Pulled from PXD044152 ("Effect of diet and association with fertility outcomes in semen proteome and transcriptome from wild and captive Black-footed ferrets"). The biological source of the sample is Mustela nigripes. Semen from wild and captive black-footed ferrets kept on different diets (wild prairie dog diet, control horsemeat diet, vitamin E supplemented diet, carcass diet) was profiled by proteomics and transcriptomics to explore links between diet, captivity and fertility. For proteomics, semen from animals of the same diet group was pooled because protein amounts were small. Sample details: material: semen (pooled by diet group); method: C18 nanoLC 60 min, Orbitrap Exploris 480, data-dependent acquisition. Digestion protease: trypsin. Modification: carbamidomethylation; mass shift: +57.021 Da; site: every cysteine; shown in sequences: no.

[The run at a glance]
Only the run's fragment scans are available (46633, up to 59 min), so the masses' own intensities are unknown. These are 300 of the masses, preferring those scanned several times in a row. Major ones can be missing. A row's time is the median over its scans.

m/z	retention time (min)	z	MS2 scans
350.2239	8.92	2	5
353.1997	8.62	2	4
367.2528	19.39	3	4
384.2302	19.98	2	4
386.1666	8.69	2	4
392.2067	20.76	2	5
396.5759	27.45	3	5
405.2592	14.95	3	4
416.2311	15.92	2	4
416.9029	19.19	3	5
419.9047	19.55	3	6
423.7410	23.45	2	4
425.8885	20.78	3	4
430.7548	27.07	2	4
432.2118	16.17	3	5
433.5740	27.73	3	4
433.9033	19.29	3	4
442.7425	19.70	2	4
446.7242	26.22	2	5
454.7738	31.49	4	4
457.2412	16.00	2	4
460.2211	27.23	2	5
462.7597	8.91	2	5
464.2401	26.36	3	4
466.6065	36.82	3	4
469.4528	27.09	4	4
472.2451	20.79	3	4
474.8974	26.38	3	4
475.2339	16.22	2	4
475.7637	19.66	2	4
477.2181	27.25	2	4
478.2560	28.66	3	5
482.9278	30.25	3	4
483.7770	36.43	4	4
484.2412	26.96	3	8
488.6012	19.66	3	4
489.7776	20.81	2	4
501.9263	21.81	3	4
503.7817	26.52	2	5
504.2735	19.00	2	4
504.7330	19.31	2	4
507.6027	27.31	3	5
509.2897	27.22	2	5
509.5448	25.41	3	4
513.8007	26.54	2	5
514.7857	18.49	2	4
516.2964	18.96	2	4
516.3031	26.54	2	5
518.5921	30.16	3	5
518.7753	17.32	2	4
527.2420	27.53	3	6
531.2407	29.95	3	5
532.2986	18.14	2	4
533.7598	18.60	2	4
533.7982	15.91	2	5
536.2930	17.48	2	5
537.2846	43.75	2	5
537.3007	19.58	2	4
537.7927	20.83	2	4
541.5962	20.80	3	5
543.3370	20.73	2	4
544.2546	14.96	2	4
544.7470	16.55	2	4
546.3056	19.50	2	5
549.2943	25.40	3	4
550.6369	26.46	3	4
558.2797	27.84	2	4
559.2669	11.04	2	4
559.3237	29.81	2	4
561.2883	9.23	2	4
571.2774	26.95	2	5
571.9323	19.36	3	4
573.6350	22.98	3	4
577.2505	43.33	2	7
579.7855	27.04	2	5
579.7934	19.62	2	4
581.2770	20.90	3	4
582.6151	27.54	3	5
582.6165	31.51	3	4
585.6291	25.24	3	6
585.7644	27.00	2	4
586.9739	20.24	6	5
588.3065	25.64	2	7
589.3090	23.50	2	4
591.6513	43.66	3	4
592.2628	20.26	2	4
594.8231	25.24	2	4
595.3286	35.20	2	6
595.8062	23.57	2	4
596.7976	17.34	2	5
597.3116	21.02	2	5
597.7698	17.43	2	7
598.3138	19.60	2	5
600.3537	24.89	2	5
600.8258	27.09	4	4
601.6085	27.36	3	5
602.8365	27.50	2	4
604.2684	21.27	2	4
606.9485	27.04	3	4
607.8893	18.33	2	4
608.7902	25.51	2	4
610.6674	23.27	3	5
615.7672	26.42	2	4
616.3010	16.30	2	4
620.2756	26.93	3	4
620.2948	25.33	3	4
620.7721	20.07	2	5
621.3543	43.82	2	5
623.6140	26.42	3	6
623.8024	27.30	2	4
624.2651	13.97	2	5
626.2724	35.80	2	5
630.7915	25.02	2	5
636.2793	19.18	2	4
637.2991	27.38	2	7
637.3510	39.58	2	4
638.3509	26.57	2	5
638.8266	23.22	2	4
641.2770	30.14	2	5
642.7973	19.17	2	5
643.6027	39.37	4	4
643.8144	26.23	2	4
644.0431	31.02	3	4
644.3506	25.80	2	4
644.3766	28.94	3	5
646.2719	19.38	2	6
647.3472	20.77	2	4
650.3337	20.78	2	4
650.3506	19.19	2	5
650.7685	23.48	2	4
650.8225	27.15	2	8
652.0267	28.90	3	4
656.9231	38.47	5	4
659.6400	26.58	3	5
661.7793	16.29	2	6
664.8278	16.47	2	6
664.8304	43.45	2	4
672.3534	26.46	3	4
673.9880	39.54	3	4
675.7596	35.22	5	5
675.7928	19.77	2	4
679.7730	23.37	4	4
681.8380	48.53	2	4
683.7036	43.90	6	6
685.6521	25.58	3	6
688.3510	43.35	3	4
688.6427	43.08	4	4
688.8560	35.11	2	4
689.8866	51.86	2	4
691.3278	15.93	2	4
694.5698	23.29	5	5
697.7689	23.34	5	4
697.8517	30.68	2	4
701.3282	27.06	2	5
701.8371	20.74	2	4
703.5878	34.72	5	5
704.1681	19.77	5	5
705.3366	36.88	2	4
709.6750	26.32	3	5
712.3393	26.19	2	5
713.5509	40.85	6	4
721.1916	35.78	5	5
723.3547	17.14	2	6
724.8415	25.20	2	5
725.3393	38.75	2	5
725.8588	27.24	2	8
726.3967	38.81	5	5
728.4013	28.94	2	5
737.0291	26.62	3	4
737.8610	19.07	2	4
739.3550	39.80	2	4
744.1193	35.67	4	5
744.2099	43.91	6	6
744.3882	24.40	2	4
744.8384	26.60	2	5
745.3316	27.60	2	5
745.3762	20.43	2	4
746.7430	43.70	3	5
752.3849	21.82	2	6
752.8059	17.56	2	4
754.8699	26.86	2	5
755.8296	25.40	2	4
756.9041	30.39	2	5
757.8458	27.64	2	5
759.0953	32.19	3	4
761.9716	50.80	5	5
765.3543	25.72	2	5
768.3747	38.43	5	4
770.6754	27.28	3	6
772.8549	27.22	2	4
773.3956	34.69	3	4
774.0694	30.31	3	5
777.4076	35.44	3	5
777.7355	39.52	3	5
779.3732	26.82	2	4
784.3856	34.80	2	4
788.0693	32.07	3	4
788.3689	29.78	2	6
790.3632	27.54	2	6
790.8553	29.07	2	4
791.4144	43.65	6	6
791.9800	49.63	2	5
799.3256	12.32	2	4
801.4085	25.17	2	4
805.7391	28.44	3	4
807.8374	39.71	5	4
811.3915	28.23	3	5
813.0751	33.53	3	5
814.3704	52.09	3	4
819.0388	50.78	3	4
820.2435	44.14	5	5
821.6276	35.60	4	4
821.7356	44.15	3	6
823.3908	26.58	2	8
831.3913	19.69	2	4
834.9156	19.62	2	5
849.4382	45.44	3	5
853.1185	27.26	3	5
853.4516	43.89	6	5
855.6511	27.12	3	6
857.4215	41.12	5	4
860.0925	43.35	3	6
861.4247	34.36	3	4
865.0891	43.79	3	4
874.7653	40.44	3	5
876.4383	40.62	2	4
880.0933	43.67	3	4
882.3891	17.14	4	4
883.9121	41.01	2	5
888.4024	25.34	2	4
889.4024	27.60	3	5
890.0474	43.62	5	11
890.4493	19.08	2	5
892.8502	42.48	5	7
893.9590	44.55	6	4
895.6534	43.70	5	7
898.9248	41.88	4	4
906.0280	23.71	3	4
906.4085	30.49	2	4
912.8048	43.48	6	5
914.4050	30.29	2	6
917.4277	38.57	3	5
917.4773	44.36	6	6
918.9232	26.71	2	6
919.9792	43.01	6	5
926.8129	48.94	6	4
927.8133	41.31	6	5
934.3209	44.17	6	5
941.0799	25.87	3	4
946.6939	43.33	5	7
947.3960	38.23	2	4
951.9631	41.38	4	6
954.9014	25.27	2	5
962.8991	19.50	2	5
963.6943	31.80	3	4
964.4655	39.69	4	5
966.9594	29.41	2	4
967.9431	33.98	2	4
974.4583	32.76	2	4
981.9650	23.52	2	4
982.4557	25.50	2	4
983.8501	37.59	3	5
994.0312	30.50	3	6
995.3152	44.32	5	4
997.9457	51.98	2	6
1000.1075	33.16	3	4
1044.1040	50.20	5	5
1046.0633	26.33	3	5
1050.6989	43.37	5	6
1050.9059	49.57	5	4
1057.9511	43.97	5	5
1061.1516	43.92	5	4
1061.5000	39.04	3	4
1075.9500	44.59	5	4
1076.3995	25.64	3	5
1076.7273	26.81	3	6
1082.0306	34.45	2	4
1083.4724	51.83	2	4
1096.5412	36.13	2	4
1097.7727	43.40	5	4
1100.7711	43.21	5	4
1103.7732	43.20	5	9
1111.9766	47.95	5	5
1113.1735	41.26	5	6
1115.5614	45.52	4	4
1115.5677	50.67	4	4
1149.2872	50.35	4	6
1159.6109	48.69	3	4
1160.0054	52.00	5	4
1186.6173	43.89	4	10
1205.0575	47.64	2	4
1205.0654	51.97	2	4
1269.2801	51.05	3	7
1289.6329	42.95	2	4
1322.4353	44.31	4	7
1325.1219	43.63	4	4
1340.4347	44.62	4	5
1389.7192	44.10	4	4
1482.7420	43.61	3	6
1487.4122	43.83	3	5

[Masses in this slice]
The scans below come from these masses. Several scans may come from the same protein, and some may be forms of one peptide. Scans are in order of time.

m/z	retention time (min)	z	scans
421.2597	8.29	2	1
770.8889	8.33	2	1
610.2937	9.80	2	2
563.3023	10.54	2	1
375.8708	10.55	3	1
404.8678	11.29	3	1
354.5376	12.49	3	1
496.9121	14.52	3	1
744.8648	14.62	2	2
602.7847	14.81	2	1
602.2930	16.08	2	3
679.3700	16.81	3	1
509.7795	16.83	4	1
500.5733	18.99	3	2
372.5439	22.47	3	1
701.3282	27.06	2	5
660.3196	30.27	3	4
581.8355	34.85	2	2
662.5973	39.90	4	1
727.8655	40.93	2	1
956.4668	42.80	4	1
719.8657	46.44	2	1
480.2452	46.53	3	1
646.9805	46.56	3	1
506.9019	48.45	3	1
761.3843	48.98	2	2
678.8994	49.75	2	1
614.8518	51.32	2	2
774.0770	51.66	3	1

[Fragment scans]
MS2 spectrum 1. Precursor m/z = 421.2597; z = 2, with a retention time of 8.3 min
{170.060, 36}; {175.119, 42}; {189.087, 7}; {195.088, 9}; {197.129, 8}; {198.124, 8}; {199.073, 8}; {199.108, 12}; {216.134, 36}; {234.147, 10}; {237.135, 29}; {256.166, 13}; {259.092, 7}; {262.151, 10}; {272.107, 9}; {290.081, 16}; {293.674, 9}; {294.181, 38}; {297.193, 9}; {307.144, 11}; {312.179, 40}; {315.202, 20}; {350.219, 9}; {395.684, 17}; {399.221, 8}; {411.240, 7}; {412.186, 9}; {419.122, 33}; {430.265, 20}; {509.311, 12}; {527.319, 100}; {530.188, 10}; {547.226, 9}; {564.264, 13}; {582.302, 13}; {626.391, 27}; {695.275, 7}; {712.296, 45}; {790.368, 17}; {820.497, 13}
Leading candidate: SKVPPVSK (0.99)
Fragment ions:
  198.124 b2-H2O
  199.108 b2-NH3
  216.134 b2
  234.147 y2
  294.181 int(VPP)
  297.193 b3-H2O
  315.202 b3
  430.265 y4
  509.311 b5
  527.319 y5
  626.391 y6

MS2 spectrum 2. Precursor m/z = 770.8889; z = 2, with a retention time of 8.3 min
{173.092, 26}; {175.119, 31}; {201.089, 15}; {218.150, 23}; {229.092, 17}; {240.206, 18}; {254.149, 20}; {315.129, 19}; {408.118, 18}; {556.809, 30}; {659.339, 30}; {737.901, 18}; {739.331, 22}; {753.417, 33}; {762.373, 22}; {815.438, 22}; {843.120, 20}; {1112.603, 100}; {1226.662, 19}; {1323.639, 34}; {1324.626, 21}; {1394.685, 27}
Leading candidate: AENNPTVRPSQEAK (0.99)
Fragment ions:
  173.092 a2
  201.089 b2
  218.150 y2
  229.092 int(NN)
  315.129 b3
  556.809 y10++
  659.339 y6
  762.373 p-NH3++
  815.438 y7
  1112.603 y10
  1226.662 y11
  1323.639 b12
  1394.685 b13

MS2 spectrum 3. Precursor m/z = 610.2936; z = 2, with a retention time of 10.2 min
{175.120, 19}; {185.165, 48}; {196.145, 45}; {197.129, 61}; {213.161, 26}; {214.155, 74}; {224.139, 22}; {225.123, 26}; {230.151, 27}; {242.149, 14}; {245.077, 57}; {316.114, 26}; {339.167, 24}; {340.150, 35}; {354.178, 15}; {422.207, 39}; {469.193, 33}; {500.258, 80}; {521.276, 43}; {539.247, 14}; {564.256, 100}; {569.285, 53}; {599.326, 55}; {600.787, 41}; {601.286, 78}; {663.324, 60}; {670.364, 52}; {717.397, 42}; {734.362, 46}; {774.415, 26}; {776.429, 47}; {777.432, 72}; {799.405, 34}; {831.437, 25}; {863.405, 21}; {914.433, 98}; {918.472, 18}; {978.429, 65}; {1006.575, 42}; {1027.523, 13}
Leading candidate: QLDEAVGNM[Oxidation]AR (0.90)
Fragment ions:
  175.120 y1
  214.155 a2
  224.139 b2-H2O
  225.123 b2-NH3
  242.149 b2
  316.114 int(DEA)
  339.167 b3-H2O
  340.150 b3-NH3
  469.193 b4-NH3
  500.258 y5-CH4SO
  539.247 b5-H2O
  564.256 y5
  599.326 y6-CH4SO
  601.286 p-H2O++
  663.324 y6
  670.364 y7-CH4SO
  734.362 y7
  799.405 y8-CH4SO
  863.405 y8
  914.433 y9-CH4SO
  978.429 y9
  1027.523 y10-CH4SO

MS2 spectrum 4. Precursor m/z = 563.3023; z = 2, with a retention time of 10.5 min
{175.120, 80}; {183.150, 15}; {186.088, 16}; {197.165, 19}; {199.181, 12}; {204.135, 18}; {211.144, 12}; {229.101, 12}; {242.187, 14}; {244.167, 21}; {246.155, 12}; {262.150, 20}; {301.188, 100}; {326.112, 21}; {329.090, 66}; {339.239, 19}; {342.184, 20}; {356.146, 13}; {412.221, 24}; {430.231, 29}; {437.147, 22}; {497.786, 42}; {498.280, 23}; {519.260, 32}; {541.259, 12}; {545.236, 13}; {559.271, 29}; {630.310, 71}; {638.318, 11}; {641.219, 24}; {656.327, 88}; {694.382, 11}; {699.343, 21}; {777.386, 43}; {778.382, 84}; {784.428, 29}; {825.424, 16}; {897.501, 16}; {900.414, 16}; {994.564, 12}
Leading candidate: MPLKPEEPGK (0.99)
Fragment ions:
  204.135 y2
  229.101 b2
  301.188 y3
  339.239 int(PLK)
  342.184 b3
  356.146 int(PEE)
  412.221 y4-H2O
  430.231 y4
  497.786 y9++
  541.259 y5-H2O
  559.271 y5
  638.318 y6-H2O
  656.327 y6
  694.382 int(PLKPEE)
  784.428 y7
  825.424 b7
  897.501 y8
  994.564 y9

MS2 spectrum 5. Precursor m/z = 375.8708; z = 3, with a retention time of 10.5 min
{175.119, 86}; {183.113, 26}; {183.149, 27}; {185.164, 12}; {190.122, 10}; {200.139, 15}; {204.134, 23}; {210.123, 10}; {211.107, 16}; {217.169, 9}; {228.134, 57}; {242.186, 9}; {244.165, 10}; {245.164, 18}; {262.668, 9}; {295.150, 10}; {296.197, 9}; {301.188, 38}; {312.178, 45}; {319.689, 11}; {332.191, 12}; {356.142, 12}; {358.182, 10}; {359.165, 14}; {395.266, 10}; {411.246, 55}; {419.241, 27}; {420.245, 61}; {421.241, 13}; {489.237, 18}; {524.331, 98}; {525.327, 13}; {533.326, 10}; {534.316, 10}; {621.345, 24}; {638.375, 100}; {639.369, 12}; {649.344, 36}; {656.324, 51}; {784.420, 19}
The same neutral mass as scan 4, at another charge and at about the same time. Recurring here: scan 4's y2, y3, y6 and y7.
Leading candidate: MPLKPEEPGK (0.90)
Fragment ions:
  204.134 y2
  301.188 y3
  332.191 y9+++
  656.324 y6
  784.420 y7

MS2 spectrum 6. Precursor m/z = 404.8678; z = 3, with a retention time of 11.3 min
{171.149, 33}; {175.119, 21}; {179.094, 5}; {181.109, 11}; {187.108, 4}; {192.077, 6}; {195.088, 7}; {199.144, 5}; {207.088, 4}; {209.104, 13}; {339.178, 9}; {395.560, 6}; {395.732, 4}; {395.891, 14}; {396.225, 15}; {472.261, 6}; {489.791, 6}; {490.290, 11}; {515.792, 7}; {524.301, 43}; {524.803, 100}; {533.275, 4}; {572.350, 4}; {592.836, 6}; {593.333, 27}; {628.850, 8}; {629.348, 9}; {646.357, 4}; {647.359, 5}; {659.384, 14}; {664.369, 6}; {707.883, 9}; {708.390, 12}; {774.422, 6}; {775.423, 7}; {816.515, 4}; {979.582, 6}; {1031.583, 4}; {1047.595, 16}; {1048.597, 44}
Leading candidate: GHVFPESHFR (0.60) / none of these (0.40)
Fragment ions:
  175.119 y1
  195.088 b2

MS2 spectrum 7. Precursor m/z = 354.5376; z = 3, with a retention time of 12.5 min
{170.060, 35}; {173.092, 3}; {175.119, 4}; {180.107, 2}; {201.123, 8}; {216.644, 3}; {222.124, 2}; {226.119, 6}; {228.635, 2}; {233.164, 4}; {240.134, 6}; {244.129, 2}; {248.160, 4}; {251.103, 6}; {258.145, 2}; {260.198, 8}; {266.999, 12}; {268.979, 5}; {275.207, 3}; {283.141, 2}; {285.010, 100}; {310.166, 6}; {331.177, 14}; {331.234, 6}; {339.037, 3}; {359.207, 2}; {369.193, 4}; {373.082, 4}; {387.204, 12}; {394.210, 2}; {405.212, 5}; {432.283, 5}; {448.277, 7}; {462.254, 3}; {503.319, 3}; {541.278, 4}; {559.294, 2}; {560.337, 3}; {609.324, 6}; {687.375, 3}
Leading candidate: EKFPGATAIK (0.99)
Fragment ions:
  216.644 y4++
  240.134 b2-H2O
  258.145 b2
  260.198 y2
  331.234 y3
  387.204 b3-H2O
  405.212 b3
  432.283 y4
  503.319 y5
  541.278 b5-H2O
  559.294 b5
  560.337 y6

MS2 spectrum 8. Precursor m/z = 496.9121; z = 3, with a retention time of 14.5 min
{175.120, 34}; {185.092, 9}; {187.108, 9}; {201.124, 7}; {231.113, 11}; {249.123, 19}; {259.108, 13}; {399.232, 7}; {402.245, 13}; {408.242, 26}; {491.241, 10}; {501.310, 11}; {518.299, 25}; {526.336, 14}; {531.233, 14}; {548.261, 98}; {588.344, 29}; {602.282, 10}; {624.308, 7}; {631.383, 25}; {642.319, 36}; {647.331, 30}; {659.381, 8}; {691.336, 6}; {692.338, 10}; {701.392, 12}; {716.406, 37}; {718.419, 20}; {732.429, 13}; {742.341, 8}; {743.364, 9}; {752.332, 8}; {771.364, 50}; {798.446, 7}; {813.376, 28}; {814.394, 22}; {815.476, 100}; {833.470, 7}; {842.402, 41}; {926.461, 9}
Leading candidate: ERQLDEAVGNMAR (0.99)
Fragment ions:
  175.120 y1
  491.241 y4
  531.233 y5-NH3
  548.261 y5
  624.308 b5-H2O
  642.319 b5
  647.331 y6
  771.364 b6
  842.402 b7
Further peaks fit a co-eluting peptide: EFGASVVQR, charge 2, m/z 496.76; its peaks: y3 402.245, y5 588.344, y6 659.381, y7 716.406

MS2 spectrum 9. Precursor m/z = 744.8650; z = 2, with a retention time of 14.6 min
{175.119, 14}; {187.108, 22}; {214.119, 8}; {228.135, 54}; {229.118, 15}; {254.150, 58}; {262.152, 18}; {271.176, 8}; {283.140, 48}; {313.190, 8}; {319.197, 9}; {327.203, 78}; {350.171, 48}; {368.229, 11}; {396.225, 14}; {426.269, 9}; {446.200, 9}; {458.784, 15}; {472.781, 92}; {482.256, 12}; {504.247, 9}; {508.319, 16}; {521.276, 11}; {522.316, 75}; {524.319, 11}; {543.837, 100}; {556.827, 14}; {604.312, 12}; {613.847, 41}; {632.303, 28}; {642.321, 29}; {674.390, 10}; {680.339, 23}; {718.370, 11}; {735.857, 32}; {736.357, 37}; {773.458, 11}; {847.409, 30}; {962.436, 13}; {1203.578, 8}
Leading candidate: ERQLDEAVGNMAR (0.99)
Fragment ions:
  175.119 y1
  642.321 b5
  680.339 y12++
  718.370 y7
  735.857 p-H2O++
  736.357 p-NH3++
  847.409 y8
  962.436 y9
  1203.578 y11

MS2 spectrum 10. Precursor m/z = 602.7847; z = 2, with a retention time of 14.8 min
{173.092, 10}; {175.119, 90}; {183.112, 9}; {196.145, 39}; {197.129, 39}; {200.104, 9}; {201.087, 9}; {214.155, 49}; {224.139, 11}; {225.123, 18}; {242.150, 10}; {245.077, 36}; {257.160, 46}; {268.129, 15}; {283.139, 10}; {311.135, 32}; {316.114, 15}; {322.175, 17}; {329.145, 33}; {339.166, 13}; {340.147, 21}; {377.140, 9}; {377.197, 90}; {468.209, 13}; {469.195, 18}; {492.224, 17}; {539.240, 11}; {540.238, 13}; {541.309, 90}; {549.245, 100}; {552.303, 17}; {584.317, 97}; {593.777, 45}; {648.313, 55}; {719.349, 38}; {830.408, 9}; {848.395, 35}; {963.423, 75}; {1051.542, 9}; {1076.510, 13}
Compared with scan 3, this peptide measures about 15.02 Da lighter. Recurring here: that scan's b2 and y1. Moved by the same mass: scan 3's y5 to 549.245, y6 to 648.313, y7 to 719.349, y8 to 848.395, y9 to 963.423.
Leading candidate: QLDEAVGN[Deamidated]MAR (0.99)
Fragment ions:
  173.092 int(EA-CO)
  175.119 y1
  201.087 int(EA)
  214.155 a2
  224.139 b2-H2O
  225.123 b2-NH3
  242.150 b2
  245.077 int(DE)
  316.114 int(DEA)
  339.166 b3-H2O
  340.147 b3-NH3
  377.197 y3
  468.209 b4-H2O
  469.195 b4-NH3
  492.224 y4
  549.245 y5
  593.777 p-H2O++
  648.313 y6
  719.349 y7
  848.395 y8
  963.423 y9
  1076.510 y10

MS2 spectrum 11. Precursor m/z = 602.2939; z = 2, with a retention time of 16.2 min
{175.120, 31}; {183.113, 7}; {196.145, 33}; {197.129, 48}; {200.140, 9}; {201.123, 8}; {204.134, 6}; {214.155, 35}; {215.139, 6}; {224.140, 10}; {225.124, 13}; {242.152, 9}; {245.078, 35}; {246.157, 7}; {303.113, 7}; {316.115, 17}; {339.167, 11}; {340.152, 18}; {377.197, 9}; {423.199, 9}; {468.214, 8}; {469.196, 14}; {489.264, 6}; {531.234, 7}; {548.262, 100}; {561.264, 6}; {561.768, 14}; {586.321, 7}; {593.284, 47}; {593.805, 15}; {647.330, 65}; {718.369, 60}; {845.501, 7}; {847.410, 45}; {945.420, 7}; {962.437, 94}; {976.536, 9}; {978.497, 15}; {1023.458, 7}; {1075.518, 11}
Relative to scan 10, this peptide measures about 0.98 Da lighter. Recurring here: scan 10's b2, y1 and y3. Shifted by that mass: scan 10's y5 to 548.262, y6 to 647.330, y7 to 718.369, y8 to 847.410, y9 to 962.437.
Leading candidate: QLDEAVGNMAR (0.99)
Fragment ions:
  175.120 y1
  214.155 a2
  224.140 b2-H2O
  225.124 b2-NH3
  242.152 b2
  245.078 int(DE)
  246.157 y2
  303.113 int(GNM)
  316.115 int(DEA)
  339.167 b3-H2O
  340.152 b3-NH3
  377.197 y3
  468.214 b4-H2O
  469.196 b4-NH3
  531.234 y5-NH3
  548.262 y5
  593.284 p-H2O++
  647.330 y6
  718.369 y7
  847.410 y8
  945.420 y9-NH3
  962.437 y9
  1075.518 y10

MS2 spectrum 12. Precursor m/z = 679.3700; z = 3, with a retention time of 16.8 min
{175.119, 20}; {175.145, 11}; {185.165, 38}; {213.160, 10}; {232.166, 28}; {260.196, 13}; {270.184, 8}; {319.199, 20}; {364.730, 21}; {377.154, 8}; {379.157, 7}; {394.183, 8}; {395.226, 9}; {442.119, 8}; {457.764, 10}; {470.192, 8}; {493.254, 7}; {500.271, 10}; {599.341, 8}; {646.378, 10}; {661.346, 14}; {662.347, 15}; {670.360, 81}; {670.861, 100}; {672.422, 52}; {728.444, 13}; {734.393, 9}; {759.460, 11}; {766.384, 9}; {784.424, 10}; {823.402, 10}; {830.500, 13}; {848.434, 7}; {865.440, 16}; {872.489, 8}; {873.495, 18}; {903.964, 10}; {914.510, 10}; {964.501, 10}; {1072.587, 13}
Leading candidate: IVQQHQMVNQALKEEIK (0.99)
Fragment ions:
  185.165 a2
  213.160 b2
  260.196 y2
  394.183 int(QQH)
  493.254 int(VQQH)
  500.271 y4-H2O
  646.378 y5
  734.393 b6
  759.460 y6
  784.424 y13++
  830.500 y7
  848.434 y14++
  865.440 b7
  903.964 y15-NH3++
  964.501 b8
  1072.587 y9

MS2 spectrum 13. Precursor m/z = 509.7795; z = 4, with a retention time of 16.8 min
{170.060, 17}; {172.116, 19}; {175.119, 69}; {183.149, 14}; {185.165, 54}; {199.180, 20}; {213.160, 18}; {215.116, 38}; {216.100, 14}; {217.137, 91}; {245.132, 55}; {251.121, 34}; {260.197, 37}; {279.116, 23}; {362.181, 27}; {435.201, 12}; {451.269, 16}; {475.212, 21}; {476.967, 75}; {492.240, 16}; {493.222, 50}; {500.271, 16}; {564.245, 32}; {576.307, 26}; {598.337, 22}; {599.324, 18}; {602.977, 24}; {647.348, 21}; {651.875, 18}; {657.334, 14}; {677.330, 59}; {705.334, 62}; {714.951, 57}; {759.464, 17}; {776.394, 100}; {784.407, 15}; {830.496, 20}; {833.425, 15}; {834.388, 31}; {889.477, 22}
The same neutral mass as scan 12, in a different charge state and at about the same time. The peaks in common include that scan's b2, y2, y6, y7 and y13++.
Leading candidate: IVQQHQMVNQALKEEIK (0.90)
Fragment ions:
  185.165 a2
  213.160 b2
  260.197 y2
  451.269 b4-H2O
  500.271 y4-H2O
  759.464 y6
  784.407 y13++
  830.496 y7

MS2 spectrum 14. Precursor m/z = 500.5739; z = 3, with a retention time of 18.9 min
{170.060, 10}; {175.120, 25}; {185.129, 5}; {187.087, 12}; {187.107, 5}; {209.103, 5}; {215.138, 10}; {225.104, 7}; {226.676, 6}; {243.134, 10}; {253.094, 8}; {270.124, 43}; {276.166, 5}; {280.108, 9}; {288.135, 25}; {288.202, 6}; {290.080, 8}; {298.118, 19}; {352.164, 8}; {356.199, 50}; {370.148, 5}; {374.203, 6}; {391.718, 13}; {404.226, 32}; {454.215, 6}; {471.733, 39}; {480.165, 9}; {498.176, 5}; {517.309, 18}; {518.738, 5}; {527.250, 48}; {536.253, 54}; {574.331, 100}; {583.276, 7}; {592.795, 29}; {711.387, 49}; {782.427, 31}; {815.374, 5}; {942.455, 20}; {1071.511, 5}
Leading candidate: EWIECAHGIGATR (0.99)
Fragment ions:
  175.120 y1
  209.103 int(AH)
  215.138 int(IE-CO)
  243.134 int(IE)
  276.166 y2
  288.135 a2
  290.080 int(EC)
  298.118 b2-H2O
  356.199 y7++
  391.718 y8++
  404.226 y4
  471.733 y9++
  498.176 int(ECAH)
  517.309 y5
  527.250 y10-H2O++
  536.253 y10++
  574.331 y6
  592.795 y11++
  711.387 y7
  782.427 y8
  942.455 y9

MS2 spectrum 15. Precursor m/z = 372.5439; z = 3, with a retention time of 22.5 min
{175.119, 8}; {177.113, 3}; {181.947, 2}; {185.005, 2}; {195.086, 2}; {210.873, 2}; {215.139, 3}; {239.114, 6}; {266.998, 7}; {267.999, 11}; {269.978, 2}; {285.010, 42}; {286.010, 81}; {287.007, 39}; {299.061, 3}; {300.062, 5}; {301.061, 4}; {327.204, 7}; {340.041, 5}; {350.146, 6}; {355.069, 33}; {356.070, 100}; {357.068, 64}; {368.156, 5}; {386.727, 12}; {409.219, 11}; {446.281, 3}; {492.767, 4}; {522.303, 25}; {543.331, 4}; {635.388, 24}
Leading candidate: LETHIISFR (0.90)
Fragment ions:
  175.119 y1
  215.139 a2
  386.727 y6++
  409.219 y3
  492.767 y8-H2O++
  522.303 y4
  635.388 y5

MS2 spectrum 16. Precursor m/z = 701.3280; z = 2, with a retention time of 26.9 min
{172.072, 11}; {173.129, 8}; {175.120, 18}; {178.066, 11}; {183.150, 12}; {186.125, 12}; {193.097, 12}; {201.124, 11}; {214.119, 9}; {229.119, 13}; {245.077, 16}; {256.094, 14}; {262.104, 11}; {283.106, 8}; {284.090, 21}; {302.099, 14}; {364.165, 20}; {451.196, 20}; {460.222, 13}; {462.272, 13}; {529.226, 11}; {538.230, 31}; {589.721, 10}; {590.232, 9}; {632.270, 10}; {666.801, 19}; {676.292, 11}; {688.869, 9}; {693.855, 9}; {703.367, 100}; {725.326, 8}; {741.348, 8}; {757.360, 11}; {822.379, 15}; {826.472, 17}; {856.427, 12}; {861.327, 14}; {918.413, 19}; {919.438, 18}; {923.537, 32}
Leading candidate: no reliable match

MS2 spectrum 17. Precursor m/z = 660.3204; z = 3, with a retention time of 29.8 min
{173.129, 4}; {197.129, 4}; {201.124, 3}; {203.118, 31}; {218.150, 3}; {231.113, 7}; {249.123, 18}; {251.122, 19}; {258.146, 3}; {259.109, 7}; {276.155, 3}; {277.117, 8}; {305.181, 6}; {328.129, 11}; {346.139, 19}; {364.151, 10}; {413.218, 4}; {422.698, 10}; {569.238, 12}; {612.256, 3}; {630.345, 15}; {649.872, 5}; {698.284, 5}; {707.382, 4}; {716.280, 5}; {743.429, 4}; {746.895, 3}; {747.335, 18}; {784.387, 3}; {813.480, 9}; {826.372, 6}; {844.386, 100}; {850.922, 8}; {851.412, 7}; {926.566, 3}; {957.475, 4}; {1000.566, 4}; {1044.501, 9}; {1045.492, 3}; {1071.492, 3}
Leading candidate: FMGDDDGQLEKLPEVSAK (0.90)
Fragment ions:
  201.124 y2-NH3
  218.150 y2
  251.122 a2
  258.146 y5-H2O++
  305.181 y3
  630.345 y6
  649.872 y12++
  707.382 y13++
  743.429 y7
  850.922 y16++
  1000.566 y9

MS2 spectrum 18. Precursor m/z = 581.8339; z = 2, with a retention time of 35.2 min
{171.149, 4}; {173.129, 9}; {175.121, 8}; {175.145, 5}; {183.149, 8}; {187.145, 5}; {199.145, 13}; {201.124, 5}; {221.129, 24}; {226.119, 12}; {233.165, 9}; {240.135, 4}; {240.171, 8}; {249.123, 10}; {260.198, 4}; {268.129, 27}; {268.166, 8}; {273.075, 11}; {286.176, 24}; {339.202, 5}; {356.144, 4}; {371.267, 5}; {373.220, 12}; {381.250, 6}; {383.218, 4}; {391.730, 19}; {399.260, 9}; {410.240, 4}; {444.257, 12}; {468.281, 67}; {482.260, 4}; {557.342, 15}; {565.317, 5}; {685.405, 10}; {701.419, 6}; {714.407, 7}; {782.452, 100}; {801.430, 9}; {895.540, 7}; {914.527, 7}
Leading candidate: [Acetyl]-AGPLPQLAPTR (0.99)
Fragment ions:
  175.121 y1
  226.119 int(PQ)
  240.135 a3
  268.129 b3
  268.166 int(GPL)
  339.202 int(LPQ)
  373.220 y3
  383.218 y7-NH3++
  391.730 y7++
  410.240 int(PQLA)
  444.257 y4
  557.342 y5
  685.405 y6
  782.452 y7
  895.540 y8

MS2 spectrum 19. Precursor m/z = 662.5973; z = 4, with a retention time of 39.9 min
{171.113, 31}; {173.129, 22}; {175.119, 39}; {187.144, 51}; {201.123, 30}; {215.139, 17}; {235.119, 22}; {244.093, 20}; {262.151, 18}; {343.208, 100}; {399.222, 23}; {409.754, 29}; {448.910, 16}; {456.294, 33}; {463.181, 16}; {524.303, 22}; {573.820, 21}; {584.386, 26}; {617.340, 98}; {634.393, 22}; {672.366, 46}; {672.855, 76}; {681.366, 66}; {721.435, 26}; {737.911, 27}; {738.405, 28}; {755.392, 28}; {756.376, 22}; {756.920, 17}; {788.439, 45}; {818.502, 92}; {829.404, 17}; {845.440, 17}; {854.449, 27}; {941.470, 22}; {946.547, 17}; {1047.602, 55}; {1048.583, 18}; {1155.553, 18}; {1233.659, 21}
Leading candidate: LGIDLDQWMTIQSAEQPHKIPAR (0.99)
Fragment ions:
  171.113 b2
  175.119 y1
  187.144 int(TI-CO)
  215.139 int(TI)
  235.119 int(PH)
  244.093 int(DQ)
  343.208 y3
  399.222 b4
  409.754 y7++
  456.294 y4
  573.820 y10++
  584.386 y5
  617.340 y11++
  672.366 y12-H2O++
  672.855 y12-NH3++
  681.366 y12++
  721.435 y6
  737.911 y13++
  755.392 b7
  788.439 y14++
  818.502 y7
  845.440 y22+++
  941.470 b8
  946.547 y8
  1155.553 b10-H2O
  1233.659 y11

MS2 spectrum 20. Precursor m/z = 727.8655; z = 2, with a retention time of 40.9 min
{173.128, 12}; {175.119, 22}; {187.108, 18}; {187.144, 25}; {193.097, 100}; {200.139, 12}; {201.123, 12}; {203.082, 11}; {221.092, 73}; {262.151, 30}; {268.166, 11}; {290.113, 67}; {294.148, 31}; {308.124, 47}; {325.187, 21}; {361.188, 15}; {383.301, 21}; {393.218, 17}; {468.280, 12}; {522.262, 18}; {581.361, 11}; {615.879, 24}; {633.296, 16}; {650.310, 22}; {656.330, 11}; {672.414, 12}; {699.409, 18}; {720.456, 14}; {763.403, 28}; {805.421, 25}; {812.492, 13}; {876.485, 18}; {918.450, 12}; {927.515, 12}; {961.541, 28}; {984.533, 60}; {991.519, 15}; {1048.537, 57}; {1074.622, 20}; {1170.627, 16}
Leading candidate: GYSVGDLLQEVM[Oxidation]K (0.99)
Fragment ions:
  187.108 int(SV)
  193.097 a2
  203.082 b2-H2O
  221.092 b2
  290.113 b3-H2O
  294.148 y2
  308.124 b3
  393.218 y3
  522.262 y4
  633.296 y5-NH3
  650.310 y5
  699.409 y6-CH4SO
  763.403 y6
  805.421 b8
  812.492 y7-CH4SO
  876.485 y7
  927.515 y8-CH4SO
  984.533 y9-CH4SO
  991.519 y8
  1048.537 y9

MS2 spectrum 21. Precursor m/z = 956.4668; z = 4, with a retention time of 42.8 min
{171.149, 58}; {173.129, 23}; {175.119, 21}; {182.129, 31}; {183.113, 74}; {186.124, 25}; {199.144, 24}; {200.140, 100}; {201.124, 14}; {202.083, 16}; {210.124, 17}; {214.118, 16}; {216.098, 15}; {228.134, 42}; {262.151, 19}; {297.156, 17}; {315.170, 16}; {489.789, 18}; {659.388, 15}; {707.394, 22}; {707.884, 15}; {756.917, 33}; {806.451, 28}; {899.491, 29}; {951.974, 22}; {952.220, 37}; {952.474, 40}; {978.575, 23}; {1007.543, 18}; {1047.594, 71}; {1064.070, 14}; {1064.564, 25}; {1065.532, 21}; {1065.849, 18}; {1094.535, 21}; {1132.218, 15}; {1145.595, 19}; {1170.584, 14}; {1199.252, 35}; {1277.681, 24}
Leading candidate: no reliable match

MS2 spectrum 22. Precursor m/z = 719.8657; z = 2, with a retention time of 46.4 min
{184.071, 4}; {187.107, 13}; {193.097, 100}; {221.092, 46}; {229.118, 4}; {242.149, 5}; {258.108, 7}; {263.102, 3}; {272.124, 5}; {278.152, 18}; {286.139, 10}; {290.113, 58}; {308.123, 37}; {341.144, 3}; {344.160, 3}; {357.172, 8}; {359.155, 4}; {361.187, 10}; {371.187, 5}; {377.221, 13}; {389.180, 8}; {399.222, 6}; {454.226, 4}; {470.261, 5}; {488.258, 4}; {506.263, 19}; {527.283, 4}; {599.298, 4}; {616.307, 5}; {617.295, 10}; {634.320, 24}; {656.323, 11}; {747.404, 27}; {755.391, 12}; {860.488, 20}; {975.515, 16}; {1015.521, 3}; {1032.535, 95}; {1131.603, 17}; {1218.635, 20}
Compared with scan 20, this peptide measures about 16.00 Da lighter. The peaks in common include that scan's b2 and b3. Shifted by that mass: that scan's y2 to 278.152, y3 to 377.221, y4 to 506.263, y5 to 634.320, y6 to 747.404.
Leading candidate: GYSVGDLLQEVMK (0.99)
Fragment ions:
  187.107 int(SV)
  193.097 a2
  221.092 b2
  229.118 int(DL)
  242.149 int(LQ)
  258.108 int(QE)
  272.124 int(VGD)
  278.152 y2
  286.139 int(GDL)
  290.113 b3-H2O
  308.123 b3
  359.155 int(SVGD)
  377.221 y3
  389.180 b4-H2O
  399.222 int(GDLL)
  470.261 int(DLLQ)
  488.258 y8++
  506.263 y4
  616.307 y5-H2O
  617.295 y5-NH3
  634.320 y5
  747.404 y6
  860.488 y7
  975.515 y8
  1032.535 y9
  1131.603 y10
  1218.635 y11

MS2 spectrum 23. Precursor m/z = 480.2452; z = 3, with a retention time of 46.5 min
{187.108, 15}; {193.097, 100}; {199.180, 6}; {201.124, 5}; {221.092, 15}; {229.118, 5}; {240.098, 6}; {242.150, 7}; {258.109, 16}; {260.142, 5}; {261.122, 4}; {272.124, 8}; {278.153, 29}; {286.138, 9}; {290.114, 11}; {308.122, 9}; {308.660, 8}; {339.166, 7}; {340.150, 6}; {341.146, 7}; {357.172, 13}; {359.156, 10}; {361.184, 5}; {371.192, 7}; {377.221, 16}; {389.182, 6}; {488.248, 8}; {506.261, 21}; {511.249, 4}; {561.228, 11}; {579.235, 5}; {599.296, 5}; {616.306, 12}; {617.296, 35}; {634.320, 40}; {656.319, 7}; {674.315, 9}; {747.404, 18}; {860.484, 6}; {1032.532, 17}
The same neutral mass as scan 22, at another charge and at about the same time. The peaks in common include that scan's b3, y2, y3, y4, y5, y6, y7 and y9.
Leading candidate: GYSVGDLLQEVMK (0.99)
Fragment ions:
  187.108 int(SV)
  193.097 a2
  201.124 int(DL-CO)
  221.092 b2
  229.118 int(DL)
  240.098 int(QE-H2O)
  242.150 int(LQ)
  258.109 int(QE)
  260.142 y2-H2O
  261.122 y2-NH3
  272.124 int(VGD)
  278.153 y2
  286.138 int(GDL)
  290.114 b3-H2O
  308.122 b3
  308.660 y5-H2O++
  359.156 int(SVGD)
  371.192 int(LQE)
  377.221 y3
  389.182 b4-H2O
  488.248 y4-H2O
  506.261 y4
  561.228 b6-H2O
  579.235 b6
  616.306 y5-H2O
  617.296 y5-NH3
  634.320 y5
  674.315 b7-H2O
  747.404 y6
  860.484 y7
  1032.532 y9

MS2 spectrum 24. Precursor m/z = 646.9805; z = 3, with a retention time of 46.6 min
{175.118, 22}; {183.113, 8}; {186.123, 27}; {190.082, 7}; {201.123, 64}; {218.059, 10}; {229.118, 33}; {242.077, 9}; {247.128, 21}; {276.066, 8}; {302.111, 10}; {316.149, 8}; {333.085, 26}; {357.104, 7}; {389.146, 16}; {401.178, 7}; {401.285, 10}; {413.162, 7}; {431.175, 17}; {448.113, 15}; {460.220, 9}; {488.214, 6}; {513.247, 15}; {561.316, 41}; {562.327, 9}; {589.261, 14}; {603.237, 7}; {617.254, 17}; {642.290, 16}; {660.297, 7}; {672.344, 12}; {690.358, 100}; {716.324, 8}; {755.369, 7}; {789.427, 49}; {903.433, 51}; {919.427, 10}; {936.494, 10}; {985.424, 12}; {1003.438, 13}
Leading candidate: ECKIELDDFVECLLR (0.99)
Fragment ions:
  175.118 y1
  201.123 int(LD-CO)
  229.118 int(LD)
  389.146 int(VEC)
  401.285 y3
  513.247 b4-H2O
  561.316 y4
  642.290 b5-H2O
  660.297 b5
  672.344 y5-H2O
  690.358 y5
  755.369 b6-H2O
  789.427 y6
  936.494 y7
  985.424 b8-H2O
  1003.438 b8

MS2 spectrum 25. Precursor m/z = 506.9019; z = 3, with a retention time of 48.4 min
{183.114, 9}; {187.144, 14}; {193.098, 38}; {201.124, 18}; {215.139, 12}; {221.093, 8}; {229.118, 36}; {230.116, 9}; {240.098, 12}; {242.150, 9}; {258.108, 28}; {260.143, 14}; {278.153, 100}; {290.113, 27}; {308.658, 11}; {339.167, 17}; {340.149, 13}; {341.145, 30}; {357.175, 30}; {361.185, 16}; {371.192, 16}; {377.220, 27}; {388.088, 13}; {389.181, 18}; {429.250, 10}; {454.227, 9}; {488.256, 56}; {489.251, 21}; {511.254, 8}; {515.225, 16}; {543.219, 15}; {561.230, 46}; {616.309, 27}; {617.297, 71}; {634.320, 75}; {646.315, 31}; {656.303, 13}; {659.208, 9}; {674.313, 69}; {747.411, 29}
Against scan 22, the neutral mass is about 79.97 Da heavier. The peaks in common include scan 22's b2, y2, y3, y5, y6 and y8++. Shifted by that mass: scan 22's b3 to 388.088.
Leading candidate: GYS[Phospho]VGDLLQEVMK (0.99)
Fragment ions:
  193.098 a2
  201.124 int(DL-CO)
  221.093 b2
  229.118 int(DL)
  240.098 int(QE-H2O)
  242.150 int(LQ)
  258.108 int(QE)
  260.143 y2-H2O
  278.153 y2
  290.113 b3-H3PO4
  308.658 y5-H2O++
  339.167 int(QEV-H2O)
  357.175 int(QEV)
  371.192 int(LQE)
  377.220 y3
  388.088 b3
  389.181 b4-H3PO4
  488.256 y8++
  561.230 b6-H3PO4
  616.309 y5-H2O
  617.297 y5-NH3
  634.320 y5
  659.208 b6
  674.313 b7-H3PO4
  747.411 y6

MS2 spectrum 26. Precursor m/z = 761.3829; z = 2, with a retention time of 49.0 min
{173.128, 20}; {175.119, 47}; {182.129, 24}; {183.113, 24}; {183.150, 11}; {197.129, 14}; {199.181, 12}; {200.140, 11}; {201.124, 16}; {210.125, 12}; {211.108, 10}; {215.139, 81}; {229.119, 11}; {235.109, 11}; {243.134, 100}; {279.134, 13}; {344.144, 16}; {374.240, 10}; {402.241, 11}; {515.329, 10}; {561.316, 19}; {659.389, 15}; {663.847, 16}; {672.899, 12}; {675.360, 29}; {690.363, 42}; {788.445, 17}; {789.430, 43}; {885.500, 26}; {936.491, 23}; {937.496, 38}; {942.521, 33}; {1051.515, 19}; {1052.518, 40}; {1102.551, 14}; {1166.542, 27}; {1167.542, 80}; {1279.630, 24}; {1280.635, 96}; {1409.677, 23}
Relative to scan 24, the neutral mass is about 417.17 Da lighter. Recurring here: scan 24's y1, y4, y5, y6 and y7. Shifted by that mass: scan 24's b5 to 243.134 (b2 here).
Leading candidate: IELDDFVECLLR (0.99)
Fragment ions:
  175.119 y1
  215.139 a2
  243.134 b2
  344.144 int(LDD)
  561.316 y4
  690.363 y5
  789.430 y6
  936.491 y7
  1051.515 y8
  1166.542 y9
  1279.630 y10

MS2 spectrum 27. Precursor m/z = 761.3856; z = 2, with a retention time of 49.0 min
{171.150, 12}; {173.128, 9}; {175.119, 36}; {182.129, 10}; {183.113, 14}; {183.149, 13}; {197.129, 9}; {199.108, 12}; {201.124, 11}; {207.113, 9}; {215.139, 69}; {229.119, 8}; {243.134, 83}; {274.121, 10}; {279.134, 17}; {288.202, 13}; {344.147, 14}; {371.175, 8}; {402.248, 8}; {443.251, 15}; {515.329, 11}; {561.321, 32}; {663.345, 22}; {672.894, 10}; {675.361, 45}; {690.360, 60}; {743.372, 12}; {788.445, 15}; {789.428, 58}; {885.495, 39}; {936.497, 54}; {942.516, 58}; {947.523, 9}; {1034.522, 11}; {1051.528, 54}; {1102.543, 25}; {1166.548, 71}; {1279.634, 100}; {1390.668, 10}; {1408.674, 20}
Same precursor as scan 26 and at about the same time. Shared peaks include that scan's y1, y4, y5, y6, y7, y8, y9 and y10.
Leading candidate: IELDDFVECLLR (0.99)
Fragment ions:
  175.119 y1
  201.124 int(LD-CO)
  215.139 a2
  229.119 int(LD)
  243.134 b2
  274.121 int(CL)
  288.202 y2
  344.147 int(LDD)
  561.321 y4
  690.360 y5
  789.428 y6
  936.497 y7
  1051.528 y8
  1166.548 y9
  1279.634 y10
  1390.668 y11-H2O
  1408.674 y11

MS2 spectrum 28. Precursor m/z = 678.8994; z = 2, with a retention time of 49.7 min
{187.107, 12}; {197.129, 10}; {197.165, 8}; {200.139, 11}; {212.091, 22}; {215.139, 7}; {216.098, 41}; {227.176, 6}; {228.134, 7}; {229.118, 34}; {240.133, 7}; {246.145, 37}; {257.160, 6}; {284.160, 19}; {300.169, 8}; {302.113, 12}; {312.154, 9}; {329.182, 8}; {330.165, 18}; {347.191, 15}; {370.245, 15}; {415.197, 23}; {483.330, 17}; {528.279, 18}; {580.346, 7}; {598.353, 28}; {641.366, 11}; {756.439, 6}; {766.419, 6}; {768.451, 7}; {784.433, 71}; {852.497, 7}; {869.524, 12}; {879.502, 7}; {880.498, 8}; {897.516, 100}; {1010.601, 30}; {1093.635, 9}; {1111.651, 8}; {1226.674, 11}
Leading candidate: KQLLDWLLTNL (0.99)
Fragment ions:
  197.129 int(LT-H2O)
  215.139 int(LT)
  216.098 int(TN)
  227.176 int(LL)
  228.134 y2-H2O
  229.118 y2-NH3
  240.133 b2-NH3
  246.145 y2
  257.160 b2
  300.169 int(WL)
  302.113 int(DW)
  329.182 y3-H2O
  330.165 y3-NH3
  347.191 y3
  370.245 b3
  415.197 int(LDW)
  483.330 b4
  528.279 int(LLDW)
  580.346 b5-H2O
  598.353 b5
  756.439 a6
  766.419 b6-H2O
  784.433 b6
  869.524 a7
  879.502 b7-H2O
  880.498 b7-NH3
  897.516 b7
  1010.601 b8
  1093.635 b9-H2O
  1111.651 b9

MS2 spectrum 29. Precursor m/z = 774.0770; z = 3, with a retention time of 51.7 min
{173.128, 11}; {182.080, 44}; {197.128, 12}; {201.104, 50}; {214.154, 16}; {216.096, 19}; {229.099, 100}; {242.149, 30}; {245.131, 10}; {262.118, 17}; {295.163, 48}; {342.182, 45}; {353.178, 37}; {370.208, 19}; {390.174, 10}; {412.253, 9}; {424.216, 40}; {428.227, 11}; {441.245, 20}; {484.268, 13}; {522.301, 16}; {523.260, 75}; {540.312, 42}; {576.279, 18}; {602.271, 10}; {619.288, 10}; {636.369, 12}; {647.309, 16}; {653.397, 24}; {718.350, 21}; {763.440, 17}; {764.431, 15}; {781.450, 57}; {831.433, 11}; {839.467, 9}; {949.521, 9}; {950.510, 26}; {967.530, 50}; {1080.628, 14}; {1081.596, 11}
Leading candidate: QLQAVLQWIAASQFNVPMLY (0.99)
Fragment ions:
  182.080 y1
  197.128 int(VP)
  201.104 int(PM-CO)
  214.154 a2
  216.096 int(SQ)
  229.099 int(PM)
  242.149 b2
  245.131 int(ML)
  262.118 int(FN)
  295.163 y2
  342.182 int(PML)
  353.178 b3-NH3
  370.208 b3
  390.174 int(QFN)
  412.253 int(LQAV)
  424.216 b4-NH3
  428.227 int(LQW)
  441.245 b4
  522.301 b5-H2O
  523.260 y4
  540.312 b5
  636.369 b6-NH3
  653.397 b6
  763.440 b7-H2O
  764.431 b7-NH3
  781.450 b7
  949.521 b8-H2O
  950.510 b8-NH3
  967.530 b8
  1080.628 b9

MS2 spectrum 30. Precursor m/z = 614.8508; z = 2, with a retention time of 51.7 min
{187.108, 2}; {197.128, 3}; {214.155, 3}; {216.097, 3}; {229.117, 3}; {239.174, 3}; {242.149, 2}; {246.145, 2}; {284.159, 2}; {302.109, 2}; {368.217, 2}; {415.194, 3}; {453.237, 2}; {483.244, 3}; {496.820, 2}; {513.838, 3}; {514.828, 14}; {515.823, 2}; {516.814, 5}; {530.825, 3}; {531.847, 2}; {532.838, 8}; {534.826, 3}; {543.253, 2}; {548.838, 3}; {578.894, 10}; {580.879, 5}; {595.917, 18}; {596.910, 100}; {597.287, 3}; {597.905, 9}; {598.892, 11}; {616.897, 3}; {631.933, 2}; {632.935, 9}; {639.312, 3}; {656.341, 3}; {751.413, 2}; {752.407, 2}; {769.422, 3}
Against scan 28, this peptide measures about 128.10 Da lighter. Shared peaks include that scan's y2. Moved by the same mass: scan 28's b3 to 242.149 (b2 here), b6 to 656.341 (b5 here), b7 to 769.422 (b6 here).
Leading candidate: QLLDWLLTNL (0.90)
Fragment ions:
  214.155 a2
  229.117 y2-NH3
  242.149 b2
  246.145 y2
  453.237 b4-NH3
  639.312 b5-NH3
  656.341 b5
  751.413 b6-H2O
  752.407 b6-NH3
  769.422 b6

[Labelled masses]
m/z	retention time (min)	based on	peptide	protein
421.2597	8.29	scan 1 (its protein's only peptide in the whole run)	SKVPPVSK	PDZD9 (rests on one peptide)
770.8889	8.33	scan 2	AENNPTVRPSQEAK	SIGLECL1
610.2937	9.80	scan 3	QLDEAVGNM[Oxidation]AR	AKAP4
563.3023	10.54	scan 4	MPLKPEEPGK	SIGLECL1
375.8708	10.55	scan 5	MPLKPEEPGK	SIGLECL1
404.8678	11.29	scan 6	GHVFPESHFR (uncertain)	Spermatogenesis-associated protein 31E1-like (A0A8U0SJ44), if the peptide is right
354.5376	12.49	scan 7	EKFPGATAIK	BOLA3
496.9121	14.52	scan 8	ERQLDEAVGNMAR	AKAP4
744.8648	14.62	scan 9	ERQLDEAVGNMAR	AKAP4
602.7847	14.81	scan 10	QLDEAVGN[Deamidated]MAR	AKAP4
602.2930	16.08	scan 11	QLDEAVGNMAR	AKAP4
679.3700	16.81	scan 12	IVQQHQMVNQALKEEIK	BOLA3
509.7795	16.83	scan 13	IVQQHQMVNQALKEEIK	BOLA3
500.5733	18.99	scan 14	EWIECAHGIGATR	NDUFS5
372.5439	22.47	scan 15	LETHIISFR	Spermatogenesis-associated protein 31E1-like (A0A8U0SJ44)
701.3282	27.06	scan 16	unknown	-
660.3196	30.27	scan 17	FMGDDDGQLEKLPEVSAK	AKAP4
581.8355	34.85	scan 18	[Acetyl]-AGPLPQLAPTR	SIGLECL1
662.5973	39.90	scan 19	LGIDLDQWMTIQSAEQPHKIPAR	NDUFS5
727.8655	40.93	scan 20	GYSVGDLLQEVM[Oxidation]K	AKAP4
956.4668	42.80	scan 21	unknown	-
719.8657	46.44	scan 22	GYSVGDLLQEVMK	AKAP4
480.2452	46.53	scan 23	GYSVGDLLQEVMK	AKAP4
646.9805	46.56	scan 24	ECKIELDDFVECLLR	NDUFS5
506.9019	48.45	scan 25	GYS[Phospho]VGDLLQEVMK	AKAP4
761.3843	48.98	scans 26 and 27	IELDDFVECLLR	NDUFS5
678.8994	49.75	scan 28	KQLLDWLLTNL	AKAP4
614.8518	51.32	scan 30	QLLDWLLTNL	AKAP4
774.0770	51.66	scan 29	QLQAVLQWIAASQFNVPMLY	AKAP4

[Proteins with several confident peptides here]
- Scans 2, 4, 5 and 18: 3 peptides of SIGLEC family like 1 (SIGLECL1, M3XQT5, Mustela putorius). These scans cover residues 2-12 and 155-178 of its 194 residues.
- Scans 3, 8, 9, 10, 11, 17, 20, 22, 23, 25, 28, 29 and 30: 7 peptides of A-kinase anchor protein 4 (AKAP4, A0A8U0MUB6, Mustela putorius). These scans cover residues 766-803, 808-820 and 824-847 of its 847 residues.
- Scans 7, 12 and 13: 2 peptides of BolA-like protein 3 (BOLA3, A0A8U0V011, Mustela putorius). These scans cover residues 44-53 and 79-95 of its 109 residues.
- Scans 14, 19, 24, 26 and 27: 4 peptides of NADH dehydrogenase [ubiquinone] iron-sulfur protein 5 (NDUFS5, A0A8U0MG39, Mustela putorius). These scans cover residues 10-32, 39-51 and 55-69 of its 106 residues.